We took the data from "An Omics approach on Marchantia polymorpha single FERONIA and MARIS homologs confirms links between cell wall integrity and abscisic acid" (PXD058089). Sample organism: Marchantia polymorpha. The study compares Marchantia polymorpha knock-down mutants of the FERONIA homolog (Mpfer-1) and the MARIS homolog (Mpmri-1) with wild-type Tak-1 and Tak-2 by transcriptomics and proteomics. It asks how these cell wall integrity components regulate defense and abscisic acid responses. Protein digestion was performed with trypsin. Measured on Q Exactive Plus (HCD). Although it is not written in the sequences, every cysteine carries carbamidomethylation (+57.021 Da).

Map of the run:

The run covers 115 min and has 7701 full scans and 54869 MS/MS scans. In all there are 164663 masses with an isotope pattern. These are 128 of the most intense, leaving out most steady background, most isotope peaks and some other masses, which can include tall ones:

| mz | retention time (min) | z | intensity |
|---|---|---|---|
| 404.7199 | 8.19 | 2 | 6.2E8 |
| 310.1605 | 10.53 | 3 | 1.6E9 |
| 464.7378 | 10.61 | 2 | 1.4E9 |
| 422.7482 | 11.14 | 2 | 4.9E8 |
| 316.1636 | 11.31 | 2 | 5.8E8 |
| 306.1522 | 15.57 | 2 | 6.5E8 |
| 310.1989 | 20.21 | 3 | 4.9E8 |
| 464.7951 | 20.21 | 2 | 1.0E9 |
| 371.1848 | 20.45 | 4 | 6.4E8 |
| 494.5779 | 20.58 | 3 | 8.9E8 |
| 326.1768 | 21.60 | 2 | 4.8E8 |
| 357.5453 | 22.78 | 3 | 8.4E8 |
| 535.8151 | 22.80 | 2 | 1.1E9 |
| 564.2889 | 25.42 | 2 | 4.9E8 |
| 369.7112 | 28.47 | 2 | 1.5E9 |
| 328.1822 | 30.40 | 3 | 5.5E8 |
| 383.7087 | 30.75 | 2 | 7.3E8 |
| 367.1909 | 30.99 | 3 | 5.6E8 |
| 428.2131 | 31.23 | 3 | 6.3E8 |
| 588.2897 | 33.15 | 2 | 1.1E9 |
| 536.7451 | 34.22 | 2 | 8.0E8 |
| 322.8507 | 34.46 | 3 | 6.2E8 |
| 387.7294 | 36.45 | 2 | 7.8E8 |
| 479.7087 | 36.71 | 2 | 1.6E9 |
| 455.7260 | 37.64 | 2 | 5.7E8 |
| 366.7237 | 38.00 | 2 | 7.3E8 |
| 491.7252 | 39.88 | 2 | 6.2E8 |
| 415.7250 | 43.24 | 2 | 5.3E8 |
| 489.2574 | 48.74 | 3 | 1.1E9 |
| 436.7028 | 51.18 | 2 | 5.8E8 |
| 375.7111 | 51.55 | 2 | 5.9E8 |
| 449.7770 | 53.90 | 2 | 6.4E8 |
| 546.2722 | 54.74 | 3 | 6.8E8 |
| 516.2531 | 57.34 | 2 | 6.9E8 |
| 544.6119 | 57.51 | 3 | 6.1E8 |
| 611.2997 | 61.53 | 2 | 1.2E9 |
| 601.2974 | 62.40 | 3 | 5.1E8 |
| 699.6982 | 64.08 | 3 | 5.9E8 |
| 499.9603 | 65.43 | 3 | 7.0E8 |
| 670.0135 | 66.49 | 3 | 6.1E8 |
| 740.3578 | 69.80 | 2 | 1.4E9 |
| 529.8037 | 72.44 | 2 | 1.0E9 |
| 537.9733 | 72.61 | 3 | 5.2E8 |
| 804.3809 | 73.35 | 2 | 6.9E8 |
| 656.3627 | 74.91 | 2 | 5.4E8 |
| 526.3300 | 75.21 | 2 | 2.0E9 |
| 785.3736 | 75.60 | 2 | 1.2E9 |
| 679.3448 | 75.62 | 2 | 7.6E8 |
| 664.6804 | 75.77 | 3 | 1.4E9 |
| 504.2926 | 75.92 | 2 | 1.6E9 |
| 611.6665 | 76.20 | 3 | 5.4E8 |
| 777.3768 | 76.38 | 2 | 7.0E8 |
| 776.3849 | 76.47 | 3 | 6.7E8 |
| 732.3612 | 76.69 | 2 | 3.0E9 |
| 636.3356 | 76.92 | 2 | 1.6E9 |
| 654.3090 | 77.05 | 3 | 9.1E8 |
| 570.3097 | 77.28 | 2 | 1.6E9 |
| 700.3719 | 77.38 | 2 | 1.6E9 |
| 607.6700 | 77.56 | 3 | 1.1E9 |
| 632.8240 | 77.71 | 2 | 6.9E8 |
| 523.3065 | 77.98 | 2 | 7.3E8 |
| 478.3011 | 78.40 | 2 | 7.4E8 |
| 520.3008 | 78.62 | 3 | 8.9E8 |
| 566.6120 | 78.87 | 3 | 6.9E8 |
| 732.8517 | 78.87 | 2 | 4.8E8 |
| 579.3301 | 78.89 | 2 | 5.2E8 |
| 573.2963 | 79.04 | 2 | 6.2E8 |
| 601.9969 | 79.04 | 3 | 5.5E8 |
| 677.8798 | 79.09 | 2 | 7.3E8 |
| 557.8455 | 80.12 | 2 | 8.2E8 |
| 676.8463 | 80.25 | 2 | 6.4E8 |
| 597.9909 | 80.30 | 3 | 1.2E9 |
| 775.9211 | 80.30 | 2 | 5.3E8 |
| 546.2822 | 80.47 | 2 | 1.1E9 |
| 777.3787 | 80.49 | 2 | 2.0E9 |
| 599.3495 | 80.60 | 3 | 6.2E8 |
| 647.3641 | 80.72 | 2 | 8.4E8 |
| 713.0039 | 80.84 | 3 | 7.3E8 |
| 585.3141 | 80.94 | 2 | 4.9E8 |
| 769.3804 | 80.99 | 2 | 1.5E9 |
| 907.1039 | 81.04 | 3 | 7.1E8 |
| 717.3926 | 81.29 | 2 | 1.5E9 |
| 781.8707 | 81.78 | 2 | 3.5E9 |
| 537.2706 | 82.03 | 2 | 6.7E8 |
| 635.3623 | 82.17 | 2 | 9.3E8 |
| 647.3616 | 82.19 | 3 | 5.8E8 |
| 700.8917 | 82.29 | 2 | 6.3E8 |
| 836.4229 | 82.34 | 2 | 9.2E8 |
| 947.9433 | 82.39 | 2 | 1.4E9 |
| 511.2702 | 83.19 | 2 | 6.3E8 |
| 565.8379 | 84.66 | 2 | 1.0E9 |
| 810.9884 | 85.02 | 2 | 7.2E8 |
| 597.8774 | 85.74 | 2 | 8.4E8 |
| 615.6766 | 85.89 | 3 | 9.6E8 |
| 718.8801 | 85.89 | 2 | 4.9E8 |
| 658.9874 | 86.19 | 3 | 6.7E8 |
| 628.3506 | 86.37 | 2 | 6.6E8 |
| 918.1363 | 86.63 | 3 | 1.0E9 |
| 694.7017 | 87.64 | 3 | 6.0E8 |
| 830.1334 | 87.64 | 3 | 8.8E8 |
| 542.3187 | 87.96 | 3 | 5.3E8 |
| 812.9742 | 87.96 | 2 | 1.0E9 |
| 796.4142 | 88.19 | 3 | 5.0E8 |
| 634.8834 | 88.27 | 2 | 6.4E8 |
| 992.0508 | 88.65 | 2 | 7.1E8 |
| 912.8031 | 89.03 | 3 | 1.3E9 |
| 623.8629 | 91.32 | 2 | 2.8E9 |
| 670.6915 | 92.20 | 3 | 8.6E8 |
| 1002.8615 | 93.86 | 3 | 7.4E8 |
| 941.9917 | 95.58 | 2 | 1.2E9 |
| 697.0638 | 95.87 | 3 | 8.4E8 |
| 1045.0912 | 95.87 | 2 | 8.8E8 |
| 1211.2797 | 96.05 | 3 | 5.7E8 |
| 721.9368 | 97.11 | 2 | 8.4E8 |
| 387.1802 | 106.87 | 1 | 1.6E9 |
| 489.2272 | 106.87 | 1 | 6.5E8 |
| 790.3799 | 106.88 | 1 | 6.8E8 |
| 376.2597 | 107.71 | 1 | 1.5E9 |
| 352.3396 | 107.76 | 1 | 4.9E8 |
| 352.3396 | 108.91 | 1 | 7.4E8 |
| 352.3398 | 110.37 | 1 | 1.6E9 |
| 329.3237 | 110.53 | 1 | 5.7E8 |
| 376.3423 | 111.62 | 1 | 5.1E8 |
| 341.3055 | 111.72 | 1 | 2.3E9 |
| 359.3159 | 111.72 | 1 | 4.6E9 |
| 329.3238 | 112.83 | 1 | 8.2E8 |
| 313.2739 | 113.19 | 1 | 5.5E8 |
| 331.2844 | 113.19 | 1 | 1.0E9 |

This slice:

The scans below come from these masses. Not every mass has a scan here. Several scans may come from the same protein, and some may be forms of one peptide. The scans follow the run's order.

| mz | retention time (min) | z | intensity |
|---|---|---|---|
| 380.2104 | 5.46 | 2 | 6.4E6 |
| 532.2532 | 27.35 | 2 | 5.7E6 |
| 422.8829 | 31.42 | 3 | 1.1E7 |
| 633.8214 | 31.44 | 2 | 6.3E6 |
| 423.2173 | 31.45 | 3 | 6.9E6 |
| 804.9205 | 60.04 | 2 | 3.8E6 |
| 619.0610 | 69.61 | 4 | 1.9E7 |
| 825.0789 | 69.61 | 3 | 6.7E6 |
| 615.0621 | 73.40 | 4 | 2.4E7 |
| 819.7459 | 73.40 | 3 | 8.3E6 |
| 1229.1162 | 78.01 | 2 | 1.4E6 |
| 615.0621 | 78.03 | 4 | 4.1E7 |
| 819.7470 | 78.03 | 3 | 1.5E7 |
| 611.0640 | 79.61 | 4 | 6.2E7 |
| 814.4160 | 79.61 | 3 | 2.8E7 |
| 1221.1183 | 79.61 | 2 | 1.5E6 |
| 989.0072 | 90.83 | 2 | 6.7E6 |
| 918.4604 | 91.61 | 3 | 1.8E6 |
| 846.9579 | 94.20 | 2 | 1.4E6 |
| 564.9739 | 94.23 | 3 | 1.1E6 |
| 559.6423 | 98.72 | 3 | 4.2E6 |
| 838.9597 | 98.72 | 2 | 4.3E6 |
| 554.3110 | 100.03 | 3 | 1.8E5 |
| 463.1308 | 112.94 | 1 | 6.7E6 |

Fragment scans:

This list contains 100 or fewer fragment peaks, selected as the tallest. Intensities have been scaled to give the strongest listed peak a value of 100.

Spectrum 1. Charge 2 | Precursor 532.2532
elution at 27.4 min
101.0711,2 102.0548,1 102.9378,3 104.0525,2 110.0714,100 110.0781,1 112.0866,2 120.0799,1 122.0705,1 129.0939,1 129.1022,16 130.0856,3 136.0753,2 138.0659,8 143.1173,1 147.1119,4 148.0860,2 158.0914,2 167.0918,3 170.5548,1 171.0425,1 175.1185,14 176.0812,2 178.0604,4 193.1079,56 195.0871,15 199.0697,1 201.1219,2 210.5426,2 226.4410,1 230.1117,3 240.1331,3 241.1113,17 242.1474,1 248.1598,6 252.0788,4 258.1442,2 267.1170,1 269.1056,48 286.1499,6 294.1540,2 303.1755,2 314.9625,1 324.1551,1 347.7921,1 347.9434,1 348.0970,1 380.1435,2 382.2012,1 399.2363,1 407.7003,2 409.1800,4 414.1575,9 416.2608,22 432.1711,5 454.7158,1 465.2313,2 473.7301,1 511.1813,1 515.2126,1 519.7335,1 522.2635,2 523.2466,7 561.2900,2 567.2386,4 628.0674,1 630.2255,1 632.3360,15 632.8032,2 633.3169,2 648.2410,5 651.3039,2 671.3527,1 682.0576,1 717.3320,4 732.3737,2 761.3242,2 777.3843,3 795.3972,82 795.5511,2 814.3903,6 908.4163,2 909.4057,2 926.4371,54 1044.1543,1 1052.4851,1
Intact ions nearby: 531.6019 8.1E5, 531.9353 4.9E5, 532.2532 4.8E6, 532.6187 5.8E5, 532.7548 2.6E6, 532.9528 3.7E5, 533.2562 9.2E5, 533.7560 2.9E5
Peak identities: 175.1185 (y1 +R), 303.1755 (y2 +Q), 416.2608 (y3 +I), 632.3360 (y5 +TD), 795.3972 (y6 +Y), 926.4371 (y7 +M), 269.1056 (b2 +HM), 432.1711 (b3 +Y), 267.1170 (b4^2 +T), 648.2410 (b5 +D), 761.3242 (b6 +I), 158.0914 (y1-NH3), 286.1499 (y2-NH3), 399.2363 (y3-NH3), 777.3843 (y6-H2O), 908.4163 (y7-H2O), 909.4057 (y7-NH3), 454.7158 (y7-H2O^2), 414.1575 (b3-H2O), 515.2126 (b4-H2O), 630.2255 (b5-H2O), 241.1113 (a2), 523.2466 (prec-H2O^2), 242.1474 (int IQ), 380.1435 (int YTD), 511.1813 (int MYTD), 101.0711 (imm. Q), 104.0525 (imm. M), 110.0714 (imm. H), 112.0866 (imm. R-NH3), 136.0753 (imm. Y)
Best match: HMYTDIQR - secure, 99%
Protein: Malic enzyme (Mp_7g17310, A0AAF6C0Q8)
Likely also present: GHVDLEKPPEQDTK (3+), giving 147.1119 (y1), 195.0871 (b2), 248.1598 (y2), 294.1540 (b3), 409.1800 (b4), 522.2635 (b5), 651.3039 (b6), 814.3903 (y7)

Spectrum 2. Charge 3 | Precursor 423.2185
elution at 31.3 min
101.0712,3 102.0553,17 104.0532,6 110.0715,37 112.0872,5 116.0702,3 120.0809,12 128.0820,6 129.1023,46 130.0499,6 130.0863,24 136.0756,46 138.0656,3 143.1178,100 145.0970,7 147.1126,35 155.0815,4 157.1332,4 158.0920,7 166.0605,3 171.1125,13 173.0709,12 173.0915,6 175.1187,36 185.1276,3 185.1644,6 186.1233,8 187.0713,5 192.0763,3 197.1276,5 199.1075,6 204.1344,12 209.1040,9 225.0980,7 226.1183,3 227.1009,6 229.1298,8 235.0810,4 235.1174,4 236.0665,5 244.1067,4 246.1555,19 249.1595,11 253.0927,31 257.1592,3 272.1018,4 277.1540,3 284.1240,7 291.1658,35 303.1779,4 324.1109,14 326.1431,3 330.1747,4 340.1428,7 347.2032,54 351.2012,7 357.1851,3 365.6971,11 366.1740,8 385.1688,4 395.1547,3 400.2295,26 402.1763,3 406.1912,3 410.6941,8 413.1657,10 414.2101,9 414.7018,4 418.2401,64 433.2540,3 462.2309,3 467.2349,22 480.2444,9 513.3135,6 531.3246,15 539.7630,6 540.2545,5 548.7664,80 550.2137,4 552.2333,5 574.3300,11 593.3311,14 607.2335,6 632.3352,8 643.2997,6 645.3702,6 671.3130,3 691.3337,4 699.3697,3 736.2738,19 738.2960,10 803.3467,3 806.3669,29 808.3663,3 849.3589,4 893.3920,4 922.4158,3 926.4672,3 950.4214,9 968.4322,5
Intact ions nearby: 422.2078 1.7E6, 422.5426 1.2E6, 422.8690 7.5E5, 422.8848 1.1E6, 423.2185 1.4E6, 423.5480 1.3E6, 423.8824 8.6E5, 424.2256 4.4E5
Peak identities: 147.1126 (y1 +K), 204.1344 (y2 +G), 291.1658 (y3 +S), 406.1912 (y4 +D), 410.6941 (y7^2 +REE), 467.2349 (y8^2 +I), 548.7664 (y9^2 +Y), 171.1125 (b2 +GL), 129.1023 (y1-H2O), 130.0863 (y1-NH3), 186.1233 (y2-H2O), 803.3467 (y7-NH3), 402.1763 (y7-NH3^2), 539.7630 (y9-H2O^2), 540.2545 (y9-NH3^2), 143.1178 (a2), 433.2540 (int YIR), 102.0553 (imm. E), 112.0872 (imm. R-NH3), 136.0756 (imm. Y)
Best match: GLYIREEDSGK picked at isotope +1 - secure, 99%
Protein: Malic enzyme (Mp_7g17310, A0AAF6C0Q8)

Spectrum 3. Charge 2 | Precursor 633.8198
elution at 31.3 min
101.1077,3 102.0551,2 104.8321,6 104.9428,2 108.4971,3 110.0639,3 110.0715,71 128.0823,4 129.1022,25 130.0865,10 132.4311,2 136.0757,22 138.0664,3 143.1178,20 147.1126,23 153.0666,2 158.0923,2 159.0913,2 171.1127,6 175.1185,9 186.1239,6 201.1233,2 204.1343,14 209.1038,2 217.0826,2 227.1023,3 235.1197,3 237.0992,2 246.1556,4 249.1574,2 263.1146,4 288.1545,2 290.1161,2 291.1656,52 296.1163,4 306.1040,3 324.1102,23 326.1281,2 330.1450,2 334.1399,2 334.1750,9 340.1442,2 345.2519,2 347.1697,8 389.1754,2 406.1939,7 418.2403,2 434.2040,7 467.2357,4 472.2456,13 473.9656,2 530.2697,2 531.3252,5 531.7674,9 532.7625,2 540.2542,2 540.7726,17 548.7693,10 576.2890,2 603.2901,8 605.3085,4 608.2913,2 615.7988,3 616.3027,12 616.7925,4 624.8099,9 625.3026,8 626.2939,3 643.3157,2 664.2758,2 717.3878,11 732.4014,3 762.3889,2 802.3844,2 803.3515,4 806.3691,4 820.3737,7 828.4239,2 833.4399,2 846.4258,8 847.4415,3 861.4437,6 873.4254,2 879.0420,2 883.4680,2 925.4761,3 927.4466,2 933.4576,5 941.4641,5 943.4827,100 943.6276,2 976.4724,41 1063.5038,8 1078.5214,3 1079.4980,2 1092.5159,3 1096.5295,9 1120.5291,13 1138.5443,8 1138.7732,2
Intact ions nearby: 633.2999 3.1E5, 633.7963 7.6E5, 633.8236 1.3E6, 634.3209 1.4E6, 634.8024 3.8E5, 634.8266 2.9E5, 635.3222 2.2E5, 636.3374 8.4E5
Peak identities: 147.1126 (y1 +K), 204.1343 (y2 +G), 291.1656 (y3 +S), 406.1939 (y4 +D), 664.2758 (y6 +EE), 820.3737 (y7 +R), 933.4576 (y8 +I), 467.2357 (y8^2), 1096.5295 (y9 +Y), 548.7693 (y9^2), 605.3085 (y10^2 +L), 171.1127 (b2 +GL), 334.1750 (b3 +Y), 732.4014 (b6 +IRE), 861.4437 (b7 +E), 976.4724 (b8 +D), 1063.5038 (b9 +S), 1120.5291 (b10 +G), 129.1022 (y1-H2O), 130.0865 (y1-NH3), 186.1239 (y2-H2O), 803.3515 (y7-NH3), 1078.5214 (y9-H2O), 1079.4980 (y9-NH3), 540.2542 (y9-NH3^2), 143.1178 (a2), 624.8099 (prec-H2O^2), 625.3026 (prec-NH3^2), 101.1077 (imm. K), 102.0551 (imm. E), 136.0757 (imm. Y)
Best match: GLYIREEDSGK - secure, 99%
Protein: Malic enzyme (Mp_7g17310, A0AAF6C0Q8)

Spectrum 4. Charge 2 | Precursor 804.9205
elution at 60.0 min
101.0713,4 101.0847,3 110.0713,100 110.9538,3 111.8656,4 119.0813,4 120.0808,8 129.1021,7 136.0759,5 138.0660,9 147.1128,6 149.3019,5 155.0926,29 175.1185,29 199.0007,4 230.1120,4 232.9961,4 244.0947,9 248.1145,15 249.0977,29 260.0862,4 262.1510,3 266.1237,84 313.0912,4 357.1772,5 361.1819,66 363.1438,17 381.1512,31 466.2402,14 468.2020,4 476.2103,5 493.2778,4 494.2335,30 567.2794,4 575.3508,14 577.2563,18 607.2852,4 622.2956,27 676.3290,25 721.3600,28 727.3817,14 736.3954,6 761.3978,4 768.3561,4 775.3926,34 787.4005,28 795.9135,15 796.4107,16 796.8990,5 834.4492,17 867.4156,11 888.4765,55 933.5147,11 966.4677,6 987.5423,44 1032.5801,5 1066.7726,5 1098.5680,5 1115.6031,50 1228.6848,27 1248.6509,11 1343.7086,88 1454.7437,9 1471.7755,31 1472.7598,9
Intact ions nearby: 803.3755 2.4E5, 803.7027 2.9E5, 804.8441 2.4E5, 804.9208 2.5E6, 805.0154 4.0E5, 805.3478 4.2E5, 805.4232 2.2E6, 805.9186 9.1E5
Peak identities: 175.1185 (y1 +R), 361.1819 (y3 +GE), 476.2103 (y4 +D), 577.2563 (y5 +T), 676.3290 (y6 +V), 775.3926 (y7 +V), 888.4765 (y8 +I), 987.5423 (y9 +V), 1115.6031 (y10 +Q), 1228.6848 (y11 +I), 1343.7086 (y12 +D), 1471.7755 (y13 +Q), 736.3954 (y13^2), 266.1237 (b2 +HQ), 381.1512 (b3 +D), 494.2335 (b4 +I), 622.2956 (b5 +Q), 721.3600 (b6 +V), 834.4492 (b7 +I), 933.5147 (b8 +V), 1032.5801 (b9 +V), 1248.6509 (b11 +TD), 1098.5680 (y10-NH3), 1454.7437 (y13-NH3), 727.3817 (y13-H2O^2), 248.1145 (b2-H2O), 249.0977 (b2-NH3), 363.1438 (b3-H2O), 466.2402 (a4), 795.9135 (prec-H2O^2), 796.4107 (prec-NH3^2), 244.0947 (int QD), 357.1772 (int QDI), 101.0713 (imm. Q), 110.0713 (imm. H)
Best match: HQDIQVIVVTDGER - secure, 99%
Protein: Malic enzyme (Mp_7g17310, A0AAF6C0Q8)

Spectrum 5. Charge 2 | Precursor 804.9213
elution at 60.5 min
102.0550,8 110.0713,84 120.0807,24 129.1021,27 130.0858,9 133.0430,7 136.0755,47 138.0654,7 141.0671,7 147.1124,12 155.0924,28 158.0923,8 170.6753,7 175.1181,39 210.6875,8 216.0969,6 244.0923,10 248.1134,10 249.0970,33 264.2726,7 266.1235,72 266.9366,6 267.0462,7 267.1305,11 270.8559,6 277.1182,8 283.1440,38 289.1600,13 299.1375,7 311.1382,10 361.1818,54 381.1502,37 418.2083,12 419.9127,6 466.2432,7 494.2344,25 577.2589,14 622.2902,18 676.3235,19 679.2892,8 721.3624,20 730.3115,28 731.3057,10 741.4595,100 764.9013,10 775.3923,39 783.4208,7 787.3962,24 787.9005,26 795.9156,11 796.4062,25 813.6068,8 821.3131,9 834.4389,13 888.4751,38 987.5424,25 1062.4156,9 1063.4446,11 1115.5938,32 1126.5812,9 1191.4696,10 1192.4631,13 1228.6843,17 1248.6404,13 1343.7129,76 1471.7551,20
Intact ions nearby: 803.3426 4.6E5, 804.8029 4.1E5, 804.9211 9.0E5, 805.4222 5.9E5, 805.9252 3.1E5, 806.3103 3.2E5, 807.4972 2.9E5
Same precursor as scan 4. The peaks in common include that scan's y5, y6, y7, y8, y9, y10, y11 and y12.
Peak identities: 175.1181 (y1 +R), 361.1818 (y3 +GE), 577.2589 (y5 +TD), 676.3235 (y6 +V), 775.3923 (y7 +V), 888.4751 (y8 +I), 987.5424 (y9 +V), 1115.5938 (y10 +Q), 1228.6843 (y11 +I), 1343.7129 (y12 +D), 266.1235 (b2 +HQ), 381.1502 (b3 +D), 494.2344 (b4 +I), 622.2902 (b5 +Q), 721.3624 (b6 +V), 834.4389 (b7 +I), 158.0923 (y1-NH3), 248.1134 (b2-H2O), 249.0970 (b2-NH3), 795.9156 (prec-H2O^2), 796.4062 (prec-NH3^2), 216.0969 (int QD-CO), 244.0923 (int QD), 102.0550 (imm. E), 110.0713 (imm. H)
Best match: HQDIQVIVVTDGER - secure, 99%
Protein: Malic enzyme (Mp_7g17310, A0AAF6C0Q8)

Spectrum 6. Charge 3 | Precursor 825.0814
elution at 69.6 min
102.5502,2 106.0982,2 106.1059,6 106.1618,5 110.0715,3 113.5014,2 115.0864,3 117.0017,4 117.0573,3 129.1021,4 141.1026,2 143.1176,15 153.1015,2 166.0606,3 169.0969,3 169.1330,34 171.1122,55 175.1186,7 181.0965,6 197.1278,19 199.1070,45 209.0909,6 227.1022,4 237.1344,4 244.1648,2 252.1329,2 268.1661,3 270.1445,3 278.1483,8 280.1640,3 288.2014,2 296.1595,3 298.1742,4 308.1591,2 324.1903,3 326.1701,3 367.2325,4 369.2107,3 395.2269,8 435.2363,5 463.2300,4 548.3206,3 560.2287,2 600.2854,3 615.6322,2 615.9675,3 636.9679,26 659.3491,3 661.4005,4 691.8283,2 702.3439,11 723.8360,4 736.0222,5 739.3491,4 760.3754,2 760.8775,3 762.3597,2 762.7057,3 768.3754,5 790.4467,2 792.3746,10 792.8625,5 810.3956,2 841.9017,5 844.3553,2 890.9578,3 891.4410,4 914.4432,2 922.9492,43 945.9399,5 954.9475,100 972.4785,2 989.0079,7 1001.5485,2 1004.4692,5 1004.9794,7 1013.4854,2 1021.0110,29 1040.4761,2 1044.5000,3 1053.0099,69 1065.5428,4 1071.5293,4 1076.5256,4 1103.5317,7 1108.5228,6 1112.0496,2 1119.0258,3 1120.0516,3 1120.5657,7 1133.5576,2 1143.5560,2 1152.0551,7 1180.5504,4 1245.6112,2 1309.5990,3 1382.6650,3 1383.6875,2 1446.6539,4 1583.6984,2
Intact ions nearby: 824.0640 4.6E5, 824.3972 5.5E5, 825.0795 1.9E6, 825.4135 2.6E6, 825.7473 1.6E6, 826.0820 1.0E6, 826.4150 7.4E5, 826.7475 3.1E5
Peak identities: 175.1186 (y1 +R), 288.2014 (y2 +I), 435.2363 (y3 +M[+15.9949]), 548.3206 (y4 +I), 661.4005 (y5 +L), 790.4467 (y6 +E), 1065.5428 (y8 +M[+15.9949]Q), 1180.5504 (y9 +D), 1309.5990 (y10 +E), 1446.6539 (y11 +H), 723.8360 (y11^2), 792.3746 (y12^2 +H), 841.9017 (y13^2 +V), 954.9475 (y15^2 +PE), 1004.4692 (y16^2 +V), 1053.0099 (y17^2 +P), 1103.5317 (y18^2 +T), 736.0222 (y18^3), 1152.0551 (y19^2 +P), 768.3754 (y19^3), 171.1122 (b2 +VA), 268.1661 (b3 +P), 369.2107 (b4 +T), 1245.6112 (y10-CH4SO), 1382.6650 (y11-CH4SO), 922.9492 (y15-CH4SO^2), 945.9399 (y15-H2O^2), 972.4785 (y16-CH4SO^2), 1021.0110 (y17-CH4SO^2), 1044.5000 (y17-NH3^2), 1071.5293 (y18-CH4SO^2), 1120.0516 (y19-CH4SO^2), 1143.5560 (y19-NH3^2), 153.1015 (b2-H2O), 143.1176 (a2), 141.1026 (int AP-CO), 169.0969 (int AP), 169.1330 (int PV-CO), 181.0965 (int PT-H2O), 197.1278 (int PV), 199.1070 (int PT), 209.0909 (int PE-H2O), 227.1022 (int PE), 237.1344 (int VH), 252.1329 (int APT-H2O), 270.1445 (int APT), 278.1483 (int PTP-H2O), 280.1640 (int TPV-H2O), 296.1595 (int PTP), 298.1742 (int TPV), 308.1591 (int VPE-H2O), 326.1701 (int VPE), 395.2269 (int PTPV), 463.2300 (int PEVH), 600.2854 (int PEVHH), 659.3491 (int PVPEVH), 110.0715 (imm. H), 1004.9794 (y16^2 iso1)
Best match: VAPTPVPEVHHEDM[+15.9949]QELIM[+15.9949]IR - secure, 99%
Protein: Malic enzyme (Mp_7g17310, A0AAF6C0Q8)

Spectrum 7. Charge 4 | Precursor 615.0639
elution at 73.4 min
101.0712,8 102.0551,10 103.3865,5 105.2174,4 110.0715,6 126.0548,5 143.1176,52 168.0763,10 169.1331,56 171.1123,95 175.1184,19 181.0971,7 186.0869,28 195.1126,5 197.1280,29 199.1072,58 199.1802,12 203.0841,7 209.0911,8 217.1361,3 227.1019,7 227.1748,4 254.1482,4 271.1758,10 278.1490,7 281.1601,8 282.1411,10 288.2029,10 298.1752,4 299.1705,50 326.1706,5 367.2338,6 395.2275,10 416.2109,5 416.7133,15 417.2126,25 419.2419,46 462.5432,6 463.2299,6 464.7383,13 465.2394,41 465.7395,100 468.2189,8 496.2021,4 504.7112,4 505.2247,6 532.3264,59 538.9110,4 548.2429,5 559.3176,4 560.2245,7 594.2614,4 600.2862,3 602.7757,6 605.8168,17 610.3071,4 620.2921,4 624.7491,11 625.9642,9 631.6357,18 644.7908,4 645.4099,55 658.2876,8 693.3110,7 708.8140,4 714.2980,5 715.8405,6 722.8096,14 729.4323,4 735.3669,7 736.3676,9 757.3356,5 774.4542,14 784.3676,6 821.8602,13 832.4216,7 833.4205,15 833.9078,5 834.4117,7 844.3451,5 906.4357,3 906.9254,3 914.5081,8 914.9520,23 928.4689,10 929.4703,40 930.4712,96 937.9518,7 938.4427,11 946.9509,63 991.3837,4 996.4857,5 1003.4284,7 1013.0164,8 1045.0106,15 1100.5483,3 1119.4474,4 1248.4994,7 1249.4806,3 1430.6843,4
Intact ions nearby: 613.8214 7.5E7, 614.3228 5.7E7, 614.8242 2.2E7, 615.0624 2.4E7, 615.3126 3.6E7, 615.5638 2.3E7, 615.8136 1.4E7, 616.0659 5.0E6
Compared with scan 6, this peptide measures about 16.00 Da lighter. Recurring here: scan 6's b2, y1 and y2. Moved by the same mass: scan 6's y3 to 419.2419, y4 to 532.3264, y5 to 645.4099, y6 to 774.4542, y11 to 1430.6843.
Peak identities: 175.1184 (y1 +R), 288.2029 (y2 +I), 419.2419 (y3 +M), 532.3264 (y4 +I), 645.4099 (y5 +L), 774.4542 (y6 +E), 1430.6843 (y11), 715.8405 (y11^2), 784.3676 (y12^2 +H), 833.9078 (y13^2 +V), 946.9509 (y15^2 +PE), 631.6357 (y15^3), 996.4857 (y16^2 +V), 1045.0106 (y17^2 +P), 171.1123 (b2 +VA), 271.1758 (y2-NH3), 914.9520 (y15-CH4SO^2), 937.9518 (y15-H2O^2), 938.4427 (y15-NH3^2), 1013.0164 (y17-CH4SO^2), 143.1176 (a2), 298.1752 (int TPV), 326.1706 (int VPE), 395.2275 (int PTPV), 463.2299 (int PEVH), 600.2862 (int PEVHH), 101.0712 (imm. Q), 102.0551 (imm. E), 110.0715 (imm. H), 834.4117 (y13^2 iso1)
Best match: VAPTPVPEVHHEDM[+15.9949]QELIMIR - secure, 99%
Protein: Malic enzyme (Mp_7g17310, A0AAF6C0Q8)

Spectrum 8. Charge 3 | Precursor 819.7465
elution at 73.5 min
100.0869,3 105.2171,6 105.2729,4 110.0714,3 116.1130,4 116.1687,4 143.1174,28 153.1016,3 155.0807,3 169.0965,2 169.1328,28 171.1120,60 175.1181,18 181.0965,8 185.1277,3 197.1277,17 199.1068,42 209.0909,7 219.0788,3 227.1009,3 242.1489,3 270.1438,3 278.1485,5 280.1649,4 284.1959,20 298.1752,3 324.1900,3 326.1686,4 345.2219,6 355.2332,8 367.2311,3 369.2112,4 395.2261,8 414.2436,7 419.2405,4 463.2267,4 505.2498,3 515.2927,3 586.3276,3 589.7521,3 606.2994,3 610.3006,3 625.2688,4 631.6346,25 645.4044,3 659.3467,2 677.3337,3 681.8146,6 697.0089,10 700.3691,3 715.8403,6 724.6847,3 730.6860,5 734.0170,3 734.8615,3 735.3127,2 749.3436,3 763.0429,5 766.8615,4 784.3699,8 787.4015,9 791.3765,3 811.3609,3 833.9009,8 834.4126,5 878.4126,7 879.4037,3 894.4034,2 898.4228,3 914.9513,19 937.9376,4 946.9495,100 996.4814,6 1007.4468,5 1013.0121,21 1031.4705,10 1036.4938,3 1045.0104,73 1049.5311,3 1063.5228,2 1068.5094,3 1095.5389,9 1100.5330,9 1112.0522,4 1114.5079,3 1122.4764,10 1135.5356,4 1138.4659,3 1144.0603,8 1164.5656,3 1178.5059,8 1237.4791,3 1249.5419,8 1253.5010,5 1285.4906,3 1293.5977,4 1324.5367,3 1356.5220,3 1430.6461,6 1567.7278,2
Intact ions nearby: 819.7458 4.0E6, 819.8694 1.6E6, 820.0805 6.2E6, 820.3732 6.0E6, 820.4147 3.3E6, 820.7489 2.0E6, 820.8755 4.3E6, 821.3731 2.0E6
The same neutral mass as scan 7, in a different charge state and at about the same time. The peaks in common include that scan's y3, y5, y11^2, y12^2, y13^2, y15^2, y16^2 and y17^2.
Peak identities: 175.1181 (y1 +R), 419.2405 (y3 +MI), 645.4044 (y5 +LI), 1164.5656 (y9), 715.8403 (y11^2 +HE), 1567.7278 (y12 +H), 784.3699 (y12^2), 833.9009 (y13^2 +V), 898.4228 (y14^2 +E), 946.9495 (y15^2 +P), 996.4814 (y16^2 +V), 1045.0104 (y17^2 +P), 1095.5389 (y18^2 +T), 730.6860 (y18^3), 1144.0603 (y19^2 +P), 763.0429 (y19^3), 171.1120 (b2 +VA), 369.2112 (b4 +PT), 515.2927 (y4-NH3), 914.9513 (y15-CH4SO^2), 937.9376 (y15-H2O^2), 1013.0121 (y17-CH4SO^2), 1036.4938 (y17-NH3^2), 1112.0522 (y19-CH4SO^2), 1135.5356 (y19-NH3^2), 153.1016 (b2-H2O), 143.1174 (a2), 169.0965 (int AP), 169.1328 (int PV-CO), 181.0965 (int PT-H2O), 197.1277 (int PV), 199.1068 (int PT), 209.0909 (int PE-H2O), 227.1009 (int PE), 270.1438 (int APT), 280.1649 (int TPV-H2O), 298.1752 (int TPV), 326.1686 (int VPE), 395.2261 (int PTPV), 463.2267 (int PEVH), 659.3467 (int PVPEVH), 110.0714 (imm. H)
Best match: VAPTPVPEVHHEDM[+15.9949]QELIMIR - secure, 99%
Protein: Malic enzyme (Mp_7g17310, A0AAF6C0Q8)

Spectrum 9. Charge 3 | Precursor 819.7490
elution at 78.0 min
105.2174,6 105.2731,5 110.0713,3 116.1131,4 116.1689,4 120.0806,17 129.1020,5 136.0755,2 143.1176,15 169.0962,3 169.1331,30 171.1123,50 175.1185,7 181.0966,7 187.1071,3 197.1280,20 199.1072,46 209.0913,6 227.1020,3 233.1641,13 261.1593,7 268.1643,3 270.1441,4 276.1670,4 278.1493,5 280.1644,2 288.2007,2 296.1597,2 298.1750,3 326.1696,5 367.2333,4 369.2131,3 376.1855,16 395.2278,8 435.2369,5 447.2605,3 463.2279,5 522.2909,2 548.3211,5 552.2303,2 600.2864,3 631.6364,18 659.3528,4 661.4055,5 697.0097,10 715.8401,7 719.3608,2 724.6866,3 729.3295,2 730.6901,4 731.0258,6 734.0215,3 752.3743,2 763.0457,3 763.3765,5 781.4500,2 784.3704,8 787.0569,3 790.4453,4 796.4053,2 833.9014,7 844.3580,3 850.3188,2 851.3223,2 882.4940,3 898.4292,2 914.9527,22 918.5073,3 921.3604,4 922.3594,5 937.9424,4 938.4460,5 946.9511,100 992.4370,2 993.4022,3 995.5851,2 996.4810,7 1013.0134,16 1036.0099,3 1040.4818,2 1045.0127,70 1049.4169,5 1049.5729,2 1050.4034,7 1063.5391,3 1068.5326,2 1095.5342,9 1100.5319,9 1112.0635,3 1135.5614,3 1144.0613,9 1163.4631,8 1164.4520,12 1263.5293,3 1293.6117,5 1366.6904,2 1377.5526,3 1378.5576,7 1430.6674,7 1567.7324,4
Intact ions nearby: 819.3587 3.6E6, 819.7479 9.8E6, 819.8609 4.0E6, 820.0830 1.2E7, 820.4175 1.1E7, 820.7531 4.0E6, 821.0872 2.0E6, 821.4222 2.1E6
The same neutral mass as scan 7, at another charge, but 5 min later. A modification may sit on another residue here, which would move the fragments between the two sites. Shared peaks include that scan's y2, y11, y11^2, y12^2, y13^2, y15^2, y16^2 and y17^2.
Peak identities: 175.1185 (y1 +R), 288.2007 (y2 +I), 435.2369 (y3 +M[+15.9949]), 548.3211 (y4 +I), 661.4055 (y5 +L), 790.4453 (y6 +E), 918.5073 (y7 +Q), 1293.6117 (y10 +EDM), 1430.6674 (y11 +H), 715.8401 (y11^2), 1567.7324 (y12 +H), 784.3704 (y12^2), 833.9014 (y13^2 +V), 898.4292 (y14^2 +E), 946.9511 (y15^2 +P), 996.4810 (y16^2 +V), 1045.0127 (y17^2 +P), 1095.5342 (y18^2 +T), 730.6901 (y18^3), 1144.0613 (y19^2 +P), 763.0457 (y19^3), 171.1123 (b2 +VA), 268.1643 (b3 +P), 369.2131 (b4 +T), 752.3743 (y12-CH4SO^2), 914.9527 (y15-CH4SO^2), 937.9424 (y15-H2O^2), 938.4460 (y15-NH3^2), 1013.0134 (y17-CH4SO^2), 1036.0099 (y17-H2O^2), 1063.5391 (y18-CH4SO^2), 1112.0635 (y19-CH4SO^2), 143.1176 (a2), 169.0962 (int AP), 169.1331 (int PV-CO), 181.0966 (int PT-H2O), 197.1280 (int PV), 199.1072 (int PT), 209.0913 (int PE-H2O), 227.1020 (int PE), 270.1441 (int APT), 278.1493 (int PTP-H2O), 280.1644 (int TPV-H2O), 296.1597 (int PTP), 298.1750 (int TPV), 326.1696 (int VPE), 395.2278 (int PTPV), 463.2279 (int PEVH), 522.2909 (int PVPEV), 600.2864 (int PEVHH), 659.3528 (int PVPEVH), 729.3295 (int PEVHHE), 110.0713 (imm. H), 731.0258 (y18^3 iso1), 763.3765 (y19^3 iso1)
Best match: VAPTPVPEVHHEDMQELIM[+15.9949]IR - secure, 99%
Protein: Malic enzyme (Mp_7g17310, A0AAF6C0Q8)

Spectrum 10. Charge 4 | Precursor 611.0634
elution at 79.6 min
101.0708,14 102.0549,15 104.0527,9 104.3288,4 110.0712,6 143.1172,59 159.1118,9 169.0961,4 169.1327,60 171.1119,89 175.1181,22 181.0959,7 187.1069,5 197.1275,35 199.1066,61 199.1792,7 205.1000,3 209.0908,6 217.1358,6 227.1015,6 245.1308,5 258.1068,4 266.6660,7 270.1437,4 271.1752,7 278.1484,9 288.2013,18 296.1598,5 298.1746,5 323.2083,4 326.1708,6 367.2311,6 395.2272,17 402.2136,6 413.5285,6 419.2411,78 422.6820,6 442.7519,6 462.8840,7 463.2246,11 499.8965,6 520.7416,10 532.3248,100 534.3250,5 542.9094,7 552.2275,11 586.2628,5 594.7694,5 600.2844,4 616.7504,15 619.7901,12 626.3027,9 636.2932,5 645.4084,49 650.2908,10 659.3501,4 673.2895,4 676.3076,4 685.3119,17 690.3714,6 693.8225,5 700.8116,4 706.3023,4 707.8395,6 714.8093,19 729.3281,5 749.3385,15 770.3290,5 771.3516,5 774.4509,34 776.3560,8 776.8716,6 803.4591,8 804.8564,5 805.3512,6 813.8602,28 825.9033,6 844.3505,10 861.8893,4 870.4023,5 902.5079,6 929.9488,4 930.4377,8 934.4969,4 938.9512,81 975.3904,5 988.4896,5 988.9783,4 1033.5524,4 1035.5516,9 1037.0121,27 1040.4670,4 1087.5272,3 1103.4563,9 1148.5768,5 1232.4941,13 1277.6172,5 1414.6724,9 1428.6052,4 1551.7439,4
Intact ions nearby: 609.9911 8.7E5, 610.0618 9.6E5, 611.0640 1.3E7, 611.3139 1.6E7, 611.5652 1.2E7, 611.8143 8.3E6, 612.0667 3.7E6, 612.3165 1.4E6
Against scan 8, this peptide measures about 15.99 Da lighter. Shared peaks include that scan's b2, y1, y3 and y5. Moved by the same mass, divided by the ion's charge: that scan's y9 to 1148.5768, y11^2 to 707.8395, y12 to 1551.7439, y13^2 to 825.9033, y15^2 to 938.9512.
Peak identities: 175.1181 (y1 +R), 288.2013 (y2 +I), 419.2411 (y3 +M), 532.3248 (y4 +I), 266.6660 (y4^2), 645.4084 (y5 +L), 323.2083 (y5^2), 774.4509 (y6 +E), 902.5079 (y7 +Q), 1033.5524 (y8 +M), 1148.5768 (y9 +D), 1277.6172 (y10 +E), 1414.6724 (y11 +H), 707.8395 (y11^2), 1551.7439 (y12 +H), 825.9033 (y13^2 +V), 938.9512 (y15^2 +PE), 626.3027 (y15^3), 988.4896 (y16^2 +V), 1037.0121 (y17^2 +P), 1087.5272 (y18^2 +T), 171.1119 (b2 +VA), 271.1752 (y2-NH3), 402.2136 (y3-NH3), 442.7519 (y7-H2O^2), 929.9488 (y15-H2O^2), 930.4377 (y15-NH3^2), 143.1172 (a2), 169.0961 (int AP), 169.1327 (int PV-CO), 181.0959 (int PT-H2O), 197.1275 (int PV), 199.1066 (int PT), 209.0908 (int PE-H2O), 217.1358 (int IM-CO), 227.1015 (int PE), 245.1308 (int IM), 258.1068 (int QE), 270.1437 (int APT), 278.1484 (int PTP-H2O), 296.1598 (int PTP), 298.1746 (int TPV), 326.1708 (int VPE), 395.2272 (int PTPV), 463.2246 (int PEVH), 600.2844 (int PEVHH), 659.3501 (int PVPEVH), 729.3281 (int PEVHHE), 101.0708 (imm. Q), 102.0549 (imm. E), 104.0527 (imm. M), 110.0712 (imm. H)
Best match: VAPTPVPEVHHEDMQELIMIR - secure, 99%
Protein: Malic enzyme (Mp_7g17310, A0AAF6C0Q8)

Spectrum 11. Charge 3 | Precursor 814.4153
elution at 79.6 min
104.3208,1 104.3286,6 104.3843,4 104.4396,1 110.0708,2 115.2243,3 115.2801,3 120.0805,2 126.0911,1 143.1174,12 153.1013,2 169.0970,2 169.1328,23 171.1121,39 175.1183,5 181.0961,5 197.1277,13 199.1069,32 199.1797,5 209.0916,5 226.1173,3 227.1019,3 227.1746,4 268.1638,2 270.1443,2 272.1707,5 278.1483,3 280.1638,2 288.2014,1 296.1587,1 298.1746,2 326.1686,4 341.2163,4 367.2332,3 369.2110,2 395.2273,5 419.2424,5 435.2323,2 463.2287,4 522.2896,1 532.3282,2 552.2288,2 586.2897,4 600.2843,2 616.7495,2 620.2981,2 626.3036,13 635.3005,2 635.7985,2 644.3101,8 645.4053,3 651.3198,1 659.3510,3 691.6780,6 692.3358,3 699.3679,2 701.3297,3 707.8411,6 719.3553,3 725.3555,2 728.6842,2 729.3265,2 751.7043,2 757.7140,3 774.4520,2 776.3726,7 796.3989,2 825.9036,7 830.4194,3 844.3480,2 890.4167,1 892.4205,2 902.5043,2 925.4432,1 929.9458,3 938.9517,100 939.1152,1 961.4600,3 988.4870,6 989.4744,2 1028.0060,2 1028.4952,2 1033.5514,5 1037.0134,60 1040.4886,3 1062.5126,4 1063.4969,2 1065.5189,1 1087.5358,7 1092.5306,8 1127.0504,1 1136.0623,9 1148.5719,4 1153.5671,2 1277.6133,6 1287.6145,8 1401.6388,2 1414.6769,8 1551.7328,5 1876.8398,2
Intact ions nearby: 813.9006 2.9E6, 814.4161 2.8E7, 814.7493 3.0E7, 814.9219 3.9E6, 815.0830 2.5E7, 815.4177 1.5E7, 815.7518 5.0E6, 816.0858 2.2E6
The same neutral mass as scan 10, at another charge and at about the same time. Recurring here: that scan's y11, y11^2, y12, y13^2, y15^2, y16^2, y17^2 and y18^2.
Peak identities: 175.1183 (y1 +R), 288.2014 (y2 +I), 419.2424 (y3 +M), 532.3282 (y4 +I), 645.4053 (y5 +L), 774.4520 (y6 +E), 902.5043 (y7 +Q), 1033.5514 (y8 +M), 1148.5719 (y9 +D), 1277.6133 (y10 +E), 1414.6769 (y11 +H), 707.8411 (y11^2), 1551.7328 (y12 +H), 776.3726 (y12^2), 825.9036 (y13^2 +V), 938.9517 (y15^2 +PE), 988.4870 (y16^2 +V), 1037.0134 (y17^2 +P), 1087.5358 (y18^2 +T), 725.3555 (y18^3), 1136.0623 (y19^2 +P), 757.7140 (y19^3), 171.1121 (b2 +VA), 268.1638 (b3 +P), 369.2110 (b4 +T), 929.9458 (y15-H2O^2), 1028.0060 (y17-H2O^2), 1028.4952 (y17-NH3^2), 1127.0504 (y19-H2O^2), 153.1013 (b2-H2O), 143.1174 (a2), 169.0970 (int AP), 169.1328 (int PV-CO), 181.0961 (int PT-H2O), 197.1277 (int PV), 199.1069 (int PT), 209.0916 (int PE-H2O), 227.1019 (int PE), 270.1443 (int APT), 278.1483 (int PTP-H2O), 280.1638 (int TPV-H2O), 296.1587 (int PTP), 298.1746 (int TPV), 326.1686 (int VPE), 395.2273 (int PTPV), 463.2287 (int PEVH), 522.2896 (int PVPEV), 600.2843 (int PEVHH), 659.3510 (int PVPEVH), 729.3265 (int PEVHHE), 110.0708 (imm. H)
Best match: VAPTPVPEVHHEDMQELIMIR - secure, 99%
Protein: Malic enzyme (Mp_7g17310, A0AAF6C0Q8)
Likely also present: LINPQTMMLGQEPR (2+), giving 227.1746 (b2), 272.1707 (y2), 341.2163 (b3), 586.2897 (y5), 830.4194 (y7), 961.4600 (y8), 1287.6145 (y11)

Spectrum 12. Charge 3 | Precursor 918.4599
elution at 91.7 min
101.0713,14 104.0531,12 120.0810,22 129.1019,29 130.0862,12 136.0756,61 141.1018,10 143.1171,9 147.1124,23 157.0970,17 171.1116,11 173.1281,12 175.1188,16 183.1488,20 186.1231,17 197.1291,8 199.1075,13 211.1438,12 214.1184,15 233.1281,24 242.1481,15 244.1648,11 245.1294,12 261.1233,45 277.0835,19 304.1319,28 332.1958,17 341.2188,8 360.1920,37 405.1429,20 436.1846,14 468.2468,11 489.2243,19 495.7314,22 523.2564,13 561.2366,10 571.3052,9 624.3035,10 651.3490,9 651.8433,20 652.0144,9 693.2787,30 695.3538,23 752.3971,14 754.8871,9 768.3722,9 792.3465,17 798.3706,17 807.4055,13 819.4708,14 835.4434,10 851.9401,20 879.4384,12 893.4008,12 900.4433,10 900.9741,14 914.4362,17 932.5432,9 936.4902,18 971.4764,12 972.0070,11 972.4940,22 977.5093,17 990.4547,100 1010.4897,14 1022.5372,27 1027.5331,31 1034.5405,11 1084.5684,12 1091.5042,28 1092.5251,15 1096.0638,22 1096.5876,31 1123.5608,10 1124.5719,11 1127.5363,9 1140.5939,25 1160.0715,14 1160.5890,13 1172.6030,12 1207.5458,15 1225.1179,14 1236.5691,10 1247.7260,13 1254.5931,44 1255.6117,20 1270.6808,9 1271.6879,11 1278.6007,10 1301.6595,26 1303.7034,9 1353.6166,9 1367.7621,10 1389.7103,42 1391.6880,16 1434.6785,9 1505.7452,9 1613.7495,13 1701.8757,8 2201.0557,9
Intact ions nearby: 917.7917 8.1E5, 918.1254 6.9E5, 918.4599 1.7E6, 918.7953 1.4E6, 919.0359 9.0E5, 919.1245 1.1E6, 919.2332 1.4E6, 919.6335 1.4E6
Peak identities: 147.1124 (y1 +K), 436.1846 (y3 +CE), 693.2787 (y6 +GEA), 792.3465 (y7 +V), 893.4008 (y8 +T), 990.4547 (y9 +P), 495.7314 (y9^2), 1091.5042 (y10 +T), 1353.6166 (y12 +VY), 1613.7495 (y14 +PY), 245.1294 (b2 +LM), 914.4362 (b8), 1027.5331 (b9 +L), 1140.5939 (b10 +L), 129.1019 (y1-H2O), 130.0862 (y1-NH3), 1236.5691 (y11-H2O), 798.3706 (y14-H2O^2), 768.3722 (b7-NH3), 1010.4897 (b9-NH3), 1123.5608 (b10-NH3), 360.1920 (int PYV), 523.2564 (int PYVY), 624.3035 (int PYVYT), 101.0713 (imm. Q), 104.0531 (imm. M), 136.0756 (imm. Y), 1124.5719 (b10-NH3 iso1)
Best match: LMINNAQELLPYVYTPTVGEACEK - secure, 99%
Protein: Malic enzyme (Mp_7g17310, A0AAF6C0Q8)

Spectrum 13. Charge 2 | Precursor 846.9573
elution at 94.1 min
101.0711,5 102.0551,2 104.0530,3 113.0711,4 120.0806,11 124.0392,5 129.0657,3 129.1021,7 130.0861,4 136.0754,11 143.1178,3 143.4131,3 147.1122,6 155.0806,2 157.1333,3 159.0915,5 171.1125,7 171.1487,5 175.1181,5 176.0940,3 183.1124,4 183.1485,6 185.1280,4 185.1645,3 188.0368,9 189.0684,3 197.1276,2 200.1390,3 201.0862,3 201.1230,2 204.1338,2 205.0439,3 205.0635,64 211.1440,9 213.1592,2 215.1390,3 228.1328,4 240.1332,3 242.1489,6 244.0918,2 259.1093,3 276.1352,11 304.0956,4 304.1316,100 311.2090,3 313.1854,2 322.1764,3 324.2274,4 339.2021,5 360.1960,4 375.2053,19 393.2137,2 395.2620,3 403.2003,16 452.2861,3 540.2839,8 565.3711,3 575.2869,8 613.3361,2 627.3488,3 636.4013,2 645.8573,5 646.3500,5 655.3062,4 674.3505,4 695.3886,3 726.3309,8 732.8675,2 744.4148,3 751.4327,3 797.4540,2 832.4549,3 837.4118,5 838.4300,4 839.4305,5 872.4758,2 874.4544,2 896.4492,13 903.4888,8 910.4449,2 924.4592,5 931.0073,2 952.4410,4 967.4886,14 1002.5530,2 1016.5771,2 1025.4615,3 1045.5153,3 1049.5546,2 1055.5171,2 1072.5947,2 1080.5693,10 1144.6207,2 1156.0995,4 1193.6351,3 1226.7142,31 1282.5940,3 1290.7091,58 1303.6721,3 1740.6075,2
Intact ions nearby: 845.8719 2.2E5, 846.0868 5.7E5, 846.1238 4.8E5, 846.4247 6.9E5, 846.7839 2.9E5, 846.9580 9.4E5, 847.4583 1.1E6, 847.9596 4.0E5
Peak identities: 147.1122 (y1 +K), 393.2137 (y3 +M[+15.9949]V), 540.2839 (y4 +F), 655.3062 (y5 +D), 839.4305 (y7 +IA), 896.4492 (y8 +G), 967.4886 (y9 +A), 1080.5693 (y10 +I), 1290.7091 (y12 +PL), 645.8573 (y12^2), 695.3886 (y13^2 +V), 205.0635 (b2 +GM[+15.9949]), 304.1316 (b3 +V), 403.2003 (b4 +V), 613.3361 (b6 +PL), 797.4540 (b8 +IA), 129.1021 (y1-H2O), 130.0861 (y1-NH3), 375.2053 (y3-H2O), 832.4549 (y8-CH4SO), 903.4888 (y9-CH4SO), 1016.5771 (y10-CH4SO), 1226.7142 (y12-CH4SO), 240.1332 (b3-CH4SO), 339.2021 (b4-CH4SO), 276.1352 (a3), 101.0711 (int AG-CO), 129.0657 (int AG), 143.1178 (int GI-CO), 157.1333 (int IA-CO), 171.1125 (int GI), 183.1485 (int PL-CO), 185.1280 (int IA), 197.1276 (int VP), 211.1440 (int PL), 242.1489 (int IAG), 313.1854 (int AGIA), 324.2274 (int PLI), 395.2620 (int PLIA), 452.2861 (int PLIAG), 565.3711 (int PLIAGI), 104.0530 (imm. M), 120.0806 (imm. F)
Best match: GM[+15.9949]VVPLIAGIADFM[+15.9949]VK - secure, 99%
Protein: Malic enzyme (Mp_7g17310, A0AAF6C0Q8)

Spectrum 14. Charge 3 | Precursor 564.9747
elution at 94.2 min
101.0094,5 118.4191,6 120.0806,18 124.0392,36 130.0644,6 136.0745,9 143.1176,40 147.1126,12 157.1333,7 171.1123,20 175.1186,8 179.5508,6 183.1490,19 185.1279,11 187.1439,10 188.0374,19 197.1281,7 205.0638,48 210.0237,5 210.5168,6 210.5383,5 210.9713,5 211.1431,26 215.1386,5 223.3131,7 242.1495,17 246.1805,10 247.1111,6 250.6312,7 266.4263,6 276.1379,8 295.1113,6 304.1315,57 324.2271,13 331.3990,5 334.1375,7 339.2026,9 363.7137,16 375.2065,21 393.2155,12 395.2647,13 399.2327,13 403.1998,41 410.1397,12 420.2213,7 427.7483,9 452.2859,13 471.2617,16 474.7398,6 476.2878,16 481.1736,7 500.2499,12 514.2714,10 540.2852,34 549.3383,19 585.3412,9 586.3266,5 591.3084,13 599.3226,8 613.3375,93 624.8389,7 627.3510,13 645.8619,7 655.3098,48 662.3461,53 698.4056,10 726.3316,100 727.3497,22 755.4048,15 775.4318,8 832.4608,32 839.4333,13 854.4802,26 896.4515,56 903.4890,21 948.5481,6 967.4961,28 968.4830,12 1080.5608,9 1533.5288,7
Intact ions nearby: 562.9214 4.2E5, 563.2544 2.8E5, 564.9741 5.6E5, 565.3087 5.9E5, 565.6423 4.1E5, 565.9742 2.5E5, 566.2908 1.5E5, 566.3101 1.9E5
Same neutral mass as scan 13, at another charge and at about the same time. Recurring here: that scan's y1, y3, y4, y5, y7, y8, y9 and y12^2.
Peak identities: 147.1126 (y1 +K), 246.1805 (y2 +V), 393.2155 (y3 +M[+15.9949]), 540.2852 (y4 +F), 655.3098 (y5 +D), 839.4333 (y7 +IA), 420.2213 (y7^2), 896.4515 (y8 +G), 967.4961 (y9 +A), 645.8619 (y12^2 +PLI), 205.0638 (b2 +GM[+15.9949]), 304.1315 (b3 +V), 403.1998 (b4 +V), 500.2499 (b5 +P), 613.3375 (b6 +L), 854.4802 (b9 +IAG), 375.2065 (y3-H2O), 476.2878 (y4-CH4SO), 591.3084 (y5-CH4SO), 662.3461 (y6-CH4SO), 775.4318 (y7-CH4SO), 903.4890 (y9-CH4SO), 339.2026 (b4-CH4SO), 549.3383 (b6-CH4SO), 276.1379 (a3), 585.3412 (a6), 242.1495 (int IAG), 324.2271 (int PLI), 334.1375 (int ADF), 395.2647 (int PLIA), 410.1397 (int DFM[+15.9949]), 452.2859 (int PLIAG), 481.1736 (int ADFM[+15.9949]), 120.0806 (imm. F)
Best match: GM[+15.9949]VVPLIAGIADFM[+15.9949]VK - secure, 99%
Protein: Malic enzyme (Mp_7g17310, A0AAF6C0Q8)

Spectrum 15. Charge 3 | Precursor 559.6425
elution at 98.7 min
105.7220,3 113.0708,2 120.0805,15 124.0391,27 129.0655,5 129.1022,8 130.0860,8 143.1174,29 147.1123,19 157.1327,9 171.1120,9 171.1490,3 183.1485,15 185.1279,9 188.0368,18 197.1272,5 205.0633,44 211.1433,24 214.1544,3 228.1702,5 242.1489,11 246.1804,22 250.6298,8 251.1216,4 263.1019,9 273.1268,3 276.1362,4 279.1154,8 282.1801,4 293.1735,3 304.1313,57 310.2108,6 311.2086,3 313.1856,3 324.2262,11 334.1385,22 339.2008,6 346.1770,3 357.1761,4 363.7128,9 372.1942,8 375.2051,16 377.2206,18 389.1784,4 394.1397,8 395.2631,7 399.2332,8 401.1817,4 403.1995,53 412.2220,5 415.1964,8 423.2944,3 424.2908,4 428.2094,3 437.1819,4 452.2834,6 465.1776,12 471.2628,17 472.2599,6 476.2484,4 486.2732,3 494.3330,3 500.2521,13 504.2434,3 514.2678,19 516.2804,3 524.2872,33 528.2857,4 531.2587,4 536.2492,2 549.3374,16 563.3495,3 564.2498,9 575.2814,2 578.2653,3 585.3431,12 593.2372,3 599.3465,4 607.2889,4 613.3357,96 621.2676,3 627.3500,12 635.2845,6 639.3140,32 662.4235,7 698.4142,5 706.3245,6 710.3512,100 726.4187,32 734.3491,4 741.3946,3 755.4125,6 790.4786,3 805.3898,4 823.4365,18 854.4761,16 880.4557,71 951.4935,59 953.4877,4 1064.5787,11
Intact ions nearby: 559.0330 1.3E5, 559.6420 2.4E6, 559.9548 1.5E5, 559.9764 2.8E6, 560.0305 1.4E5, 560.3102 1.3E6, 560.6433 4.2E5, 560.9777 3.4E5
Relative to scan 13, the neutral mass is about 15.99 Da lighter. Shared peaks include that scan's b2, b3, b4, b6 and y1. Shifted by that mass: scan 13's y3 to 377.2206, y4 to 524.2872, y5 to 639.3140, y7 to 823.4365, y8 to 880.4557.
Peak identities: 147.1123 (y1 +K), 246.1804 (y2 +V), 377.2206 (y3 +M), 524.2872 (y4 +F), 639.3140 (y5 +D), 710.3512 (y6 +A), 823.4365 (y7 +I), 412.2220 (y7^2), 880.4557 (y8 +G), 951.4935 (y9 +A), 476.2484 (y9^2), 1064.5787 (y10 +I), 205.0633 (b2 +GM[+15.9949]), 304.1313 (b3 +V), 403.1995 (b4 +V), 500.2521 (b5 +P), 613.3357 (b6 +L), 726.4187 (b7 +I), 854.4761 (b9 +AG), 129.1022 (y1-H2O), 130.0860 (y1-NH3), 228.1702 (y2-H2O), 339.2008 (b4-CH4SO), 549.3374 (b6-CH4SO), 662.4235 (b7-CH4SO), 790.4786 (b9-CH4SO), 276.1362 (a3), 375.2051 (a4), 472.2599 (a5), 585.3431 (a6), 129.0655 (int AG), 143.1174 (int GI-CO), 157.1327 (int IA-CO), 171.1120 (int GI), 183.1485 (int PL-CO), 185.1279 (int IA), 197.1272 (int VP), 211.1433 (int PL), 242.1489 (int IAG), 251.1216 (int FM-CO), 263.1019 (int DF), 279.1154 (int FM), 310.2108 (int VPL), 313.1856 (int AGIA), 324.2262 (int PLI), 334.1385 (int ADF), 346.1770 (int M[+15.9949]VV), 357.1761 (int GIAD), 394.1397 (int DFM), 395.2631 (int PLIA), 423.2944 (int VPLI), 452.2834 (int PLIAG), 465.1776 (int ADFM), 120.0805 (imm. F)
Best match: GM[+15.9949]VVPLIAGIADFMVK - secure, 99%
Protein: Malic enzyme (Mp_7g17310, A0AAF6C0Q8)

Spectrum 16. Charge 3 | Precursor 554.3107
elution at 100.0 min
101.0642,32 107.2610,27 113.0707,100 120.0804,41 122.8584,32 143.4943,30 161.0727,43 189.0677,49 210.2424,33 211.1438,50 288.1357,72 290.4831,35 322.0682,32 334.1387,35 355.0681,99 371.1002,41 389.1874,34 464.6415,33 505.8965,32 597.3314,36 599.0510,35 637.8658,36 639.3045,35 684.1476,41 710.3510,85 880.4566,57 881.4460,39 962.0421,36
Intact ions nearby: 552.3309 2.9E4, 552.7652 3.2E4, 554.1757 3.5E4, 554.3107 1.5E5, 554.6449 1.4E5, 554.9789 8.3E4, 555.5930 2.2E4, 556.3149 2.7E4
Relative to scan 15, this peptide measures about 16.00 Da lighter. The peaks in common include that scan's y5, y6 and y8. Moved by the same mass: scan 15's b2 to 189.0677, b3 to 288.1357, b6 to 597.3314.
Peak identities: 639.3045 (y5), 710.3510 (y6 +A), 880.4566 (y8 +GI), 637.8658 (y12^2), 189.0677 (b2 +GM), 288.1357 (b3 +V), 597.3314 (b6 +VPL), 161.0727 (a2), 334.1387 (int ADF), 120.0804 (imm. F)
Best match: GMVVPLIAGIADFMVK - probable, 90%
Protein: Malic enzyme (Mp_7g17310, A0AAF6C0Q8)

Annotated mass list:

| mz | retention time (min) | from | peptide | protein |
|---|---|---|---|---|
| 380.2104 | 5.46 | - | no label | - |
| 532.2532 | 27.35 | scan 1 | HMYTDIQR | Malic enzyme (A0AAF6C0Q8) |
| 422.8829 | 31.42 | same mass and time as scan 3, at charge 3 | GLYIREEDSGK | Malic enzyme (A0AAF6C0Q8) |
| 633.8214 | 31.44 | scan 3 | GLYIREEDSGK | Malic enzyme (A0AAF6C0Q8) |
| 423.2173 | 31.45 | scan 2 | GLYIREEDSGK picked at isotope +1 | Malic enzyme (A0AAF6C0Q8) |
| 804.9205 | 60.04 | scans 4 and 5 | HQDIQVIVVTDGER | Malic enzyme (A0AAF6C0Q8) |
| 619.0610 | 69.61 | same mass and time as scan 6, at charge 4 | VAPTPVPEVHHEDM[+15.9949]QELIM[+15.9949]IR | Malic enzyme (A0AAF6C0Q8) |
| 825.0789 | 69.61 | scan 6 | VAPTPVPEVHHEDM[+15.9949]QELIM[+15.9949]IR | Malic enzyme (A0AAF6C0Q8) |
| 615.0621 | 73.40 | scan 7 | VAPTPVPEVHHEDM[+15.9949]QELIMIR | Malic enzyme (A0AAF6C0Q8) |
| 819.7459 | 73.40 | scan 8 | VAPTPVPEVHHEDM[+15.9949]QELIMIR | Malic enzyme (A0AAF6C0Q8) |
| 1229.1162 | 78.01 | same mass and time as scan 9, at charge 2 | VAPTPVPEVHHEDMQELIM[+15.9949]IR | Malic enzyme (A0AAF6C0Q8) |
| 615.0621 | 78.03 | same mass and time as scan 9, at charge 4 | VAPTPVPEVHHEDMQELIM[+15.9949]IR | Malic enzyme (A0AAF6C0Q8) |
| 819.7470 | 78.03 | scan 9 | VAPTPVPEVHHEDMQELIM[+15.9949]IR | Malic enzyme (A0AAF6C0Q8) |
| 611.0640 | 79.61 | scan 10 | VAPTPVPEVHHEDMQELIMIR | Malic enzyme (A0AAF6C0Q8) |
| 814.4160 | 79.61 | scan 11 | VAPTPVPEVHHEDMQELIMIR | Malic enzyme (A0AAF6C0Q8) |
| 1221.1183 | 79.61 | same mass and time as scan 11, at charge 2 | VAPTPVPEVHHEDMQELIMIR | Malic enzyme (A0AAF6C0Q8) |
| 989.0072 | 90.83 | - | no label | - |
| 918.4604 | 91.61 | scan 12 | LMINNAQELLPYVYTPTVGEACEK | Malic enzyme (A0AAF6C0Q8) |
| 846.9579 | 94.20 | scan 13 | GM[+15.9949]VVPLIAGIADFM[+15.9949]VK | Malic enzyme (A0AAF6C0Q8) |
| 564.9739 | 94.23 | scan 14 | GM[+15.9949]VVPLIAGIADFM[+15.9949]VK | Malic enzyme (A0AAF6C0Q8) |
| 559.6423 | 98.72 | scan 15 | GM[+15.9949]VVPLIAGIADFMVK | Malic enzyme (A0AAF6C0Q8) |
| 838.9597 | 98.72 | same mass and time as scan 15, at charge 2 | GM[+15.9949]VVPLIAGIADFMVK | Malic enzyme (A0AAF6C0Q8) |
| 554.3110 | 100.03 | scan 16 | GMVVPLIAGIADFMVK | Malic enzyme (A0AAF6C0Q8) |
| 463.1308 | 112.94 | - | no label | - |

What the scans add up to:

- Scans 1, 2, 3, 4, 5, 6, 7, 8, 9, 10, 11, 12, 13, 14, 15 and 16: 6 peptides of Malic enzyme (Mp_7g17310, A0AAF6C0Q8). These scans cover residues 457-472, 507-535, 553-576, 586-596 and 606-619 of its 1019 residues.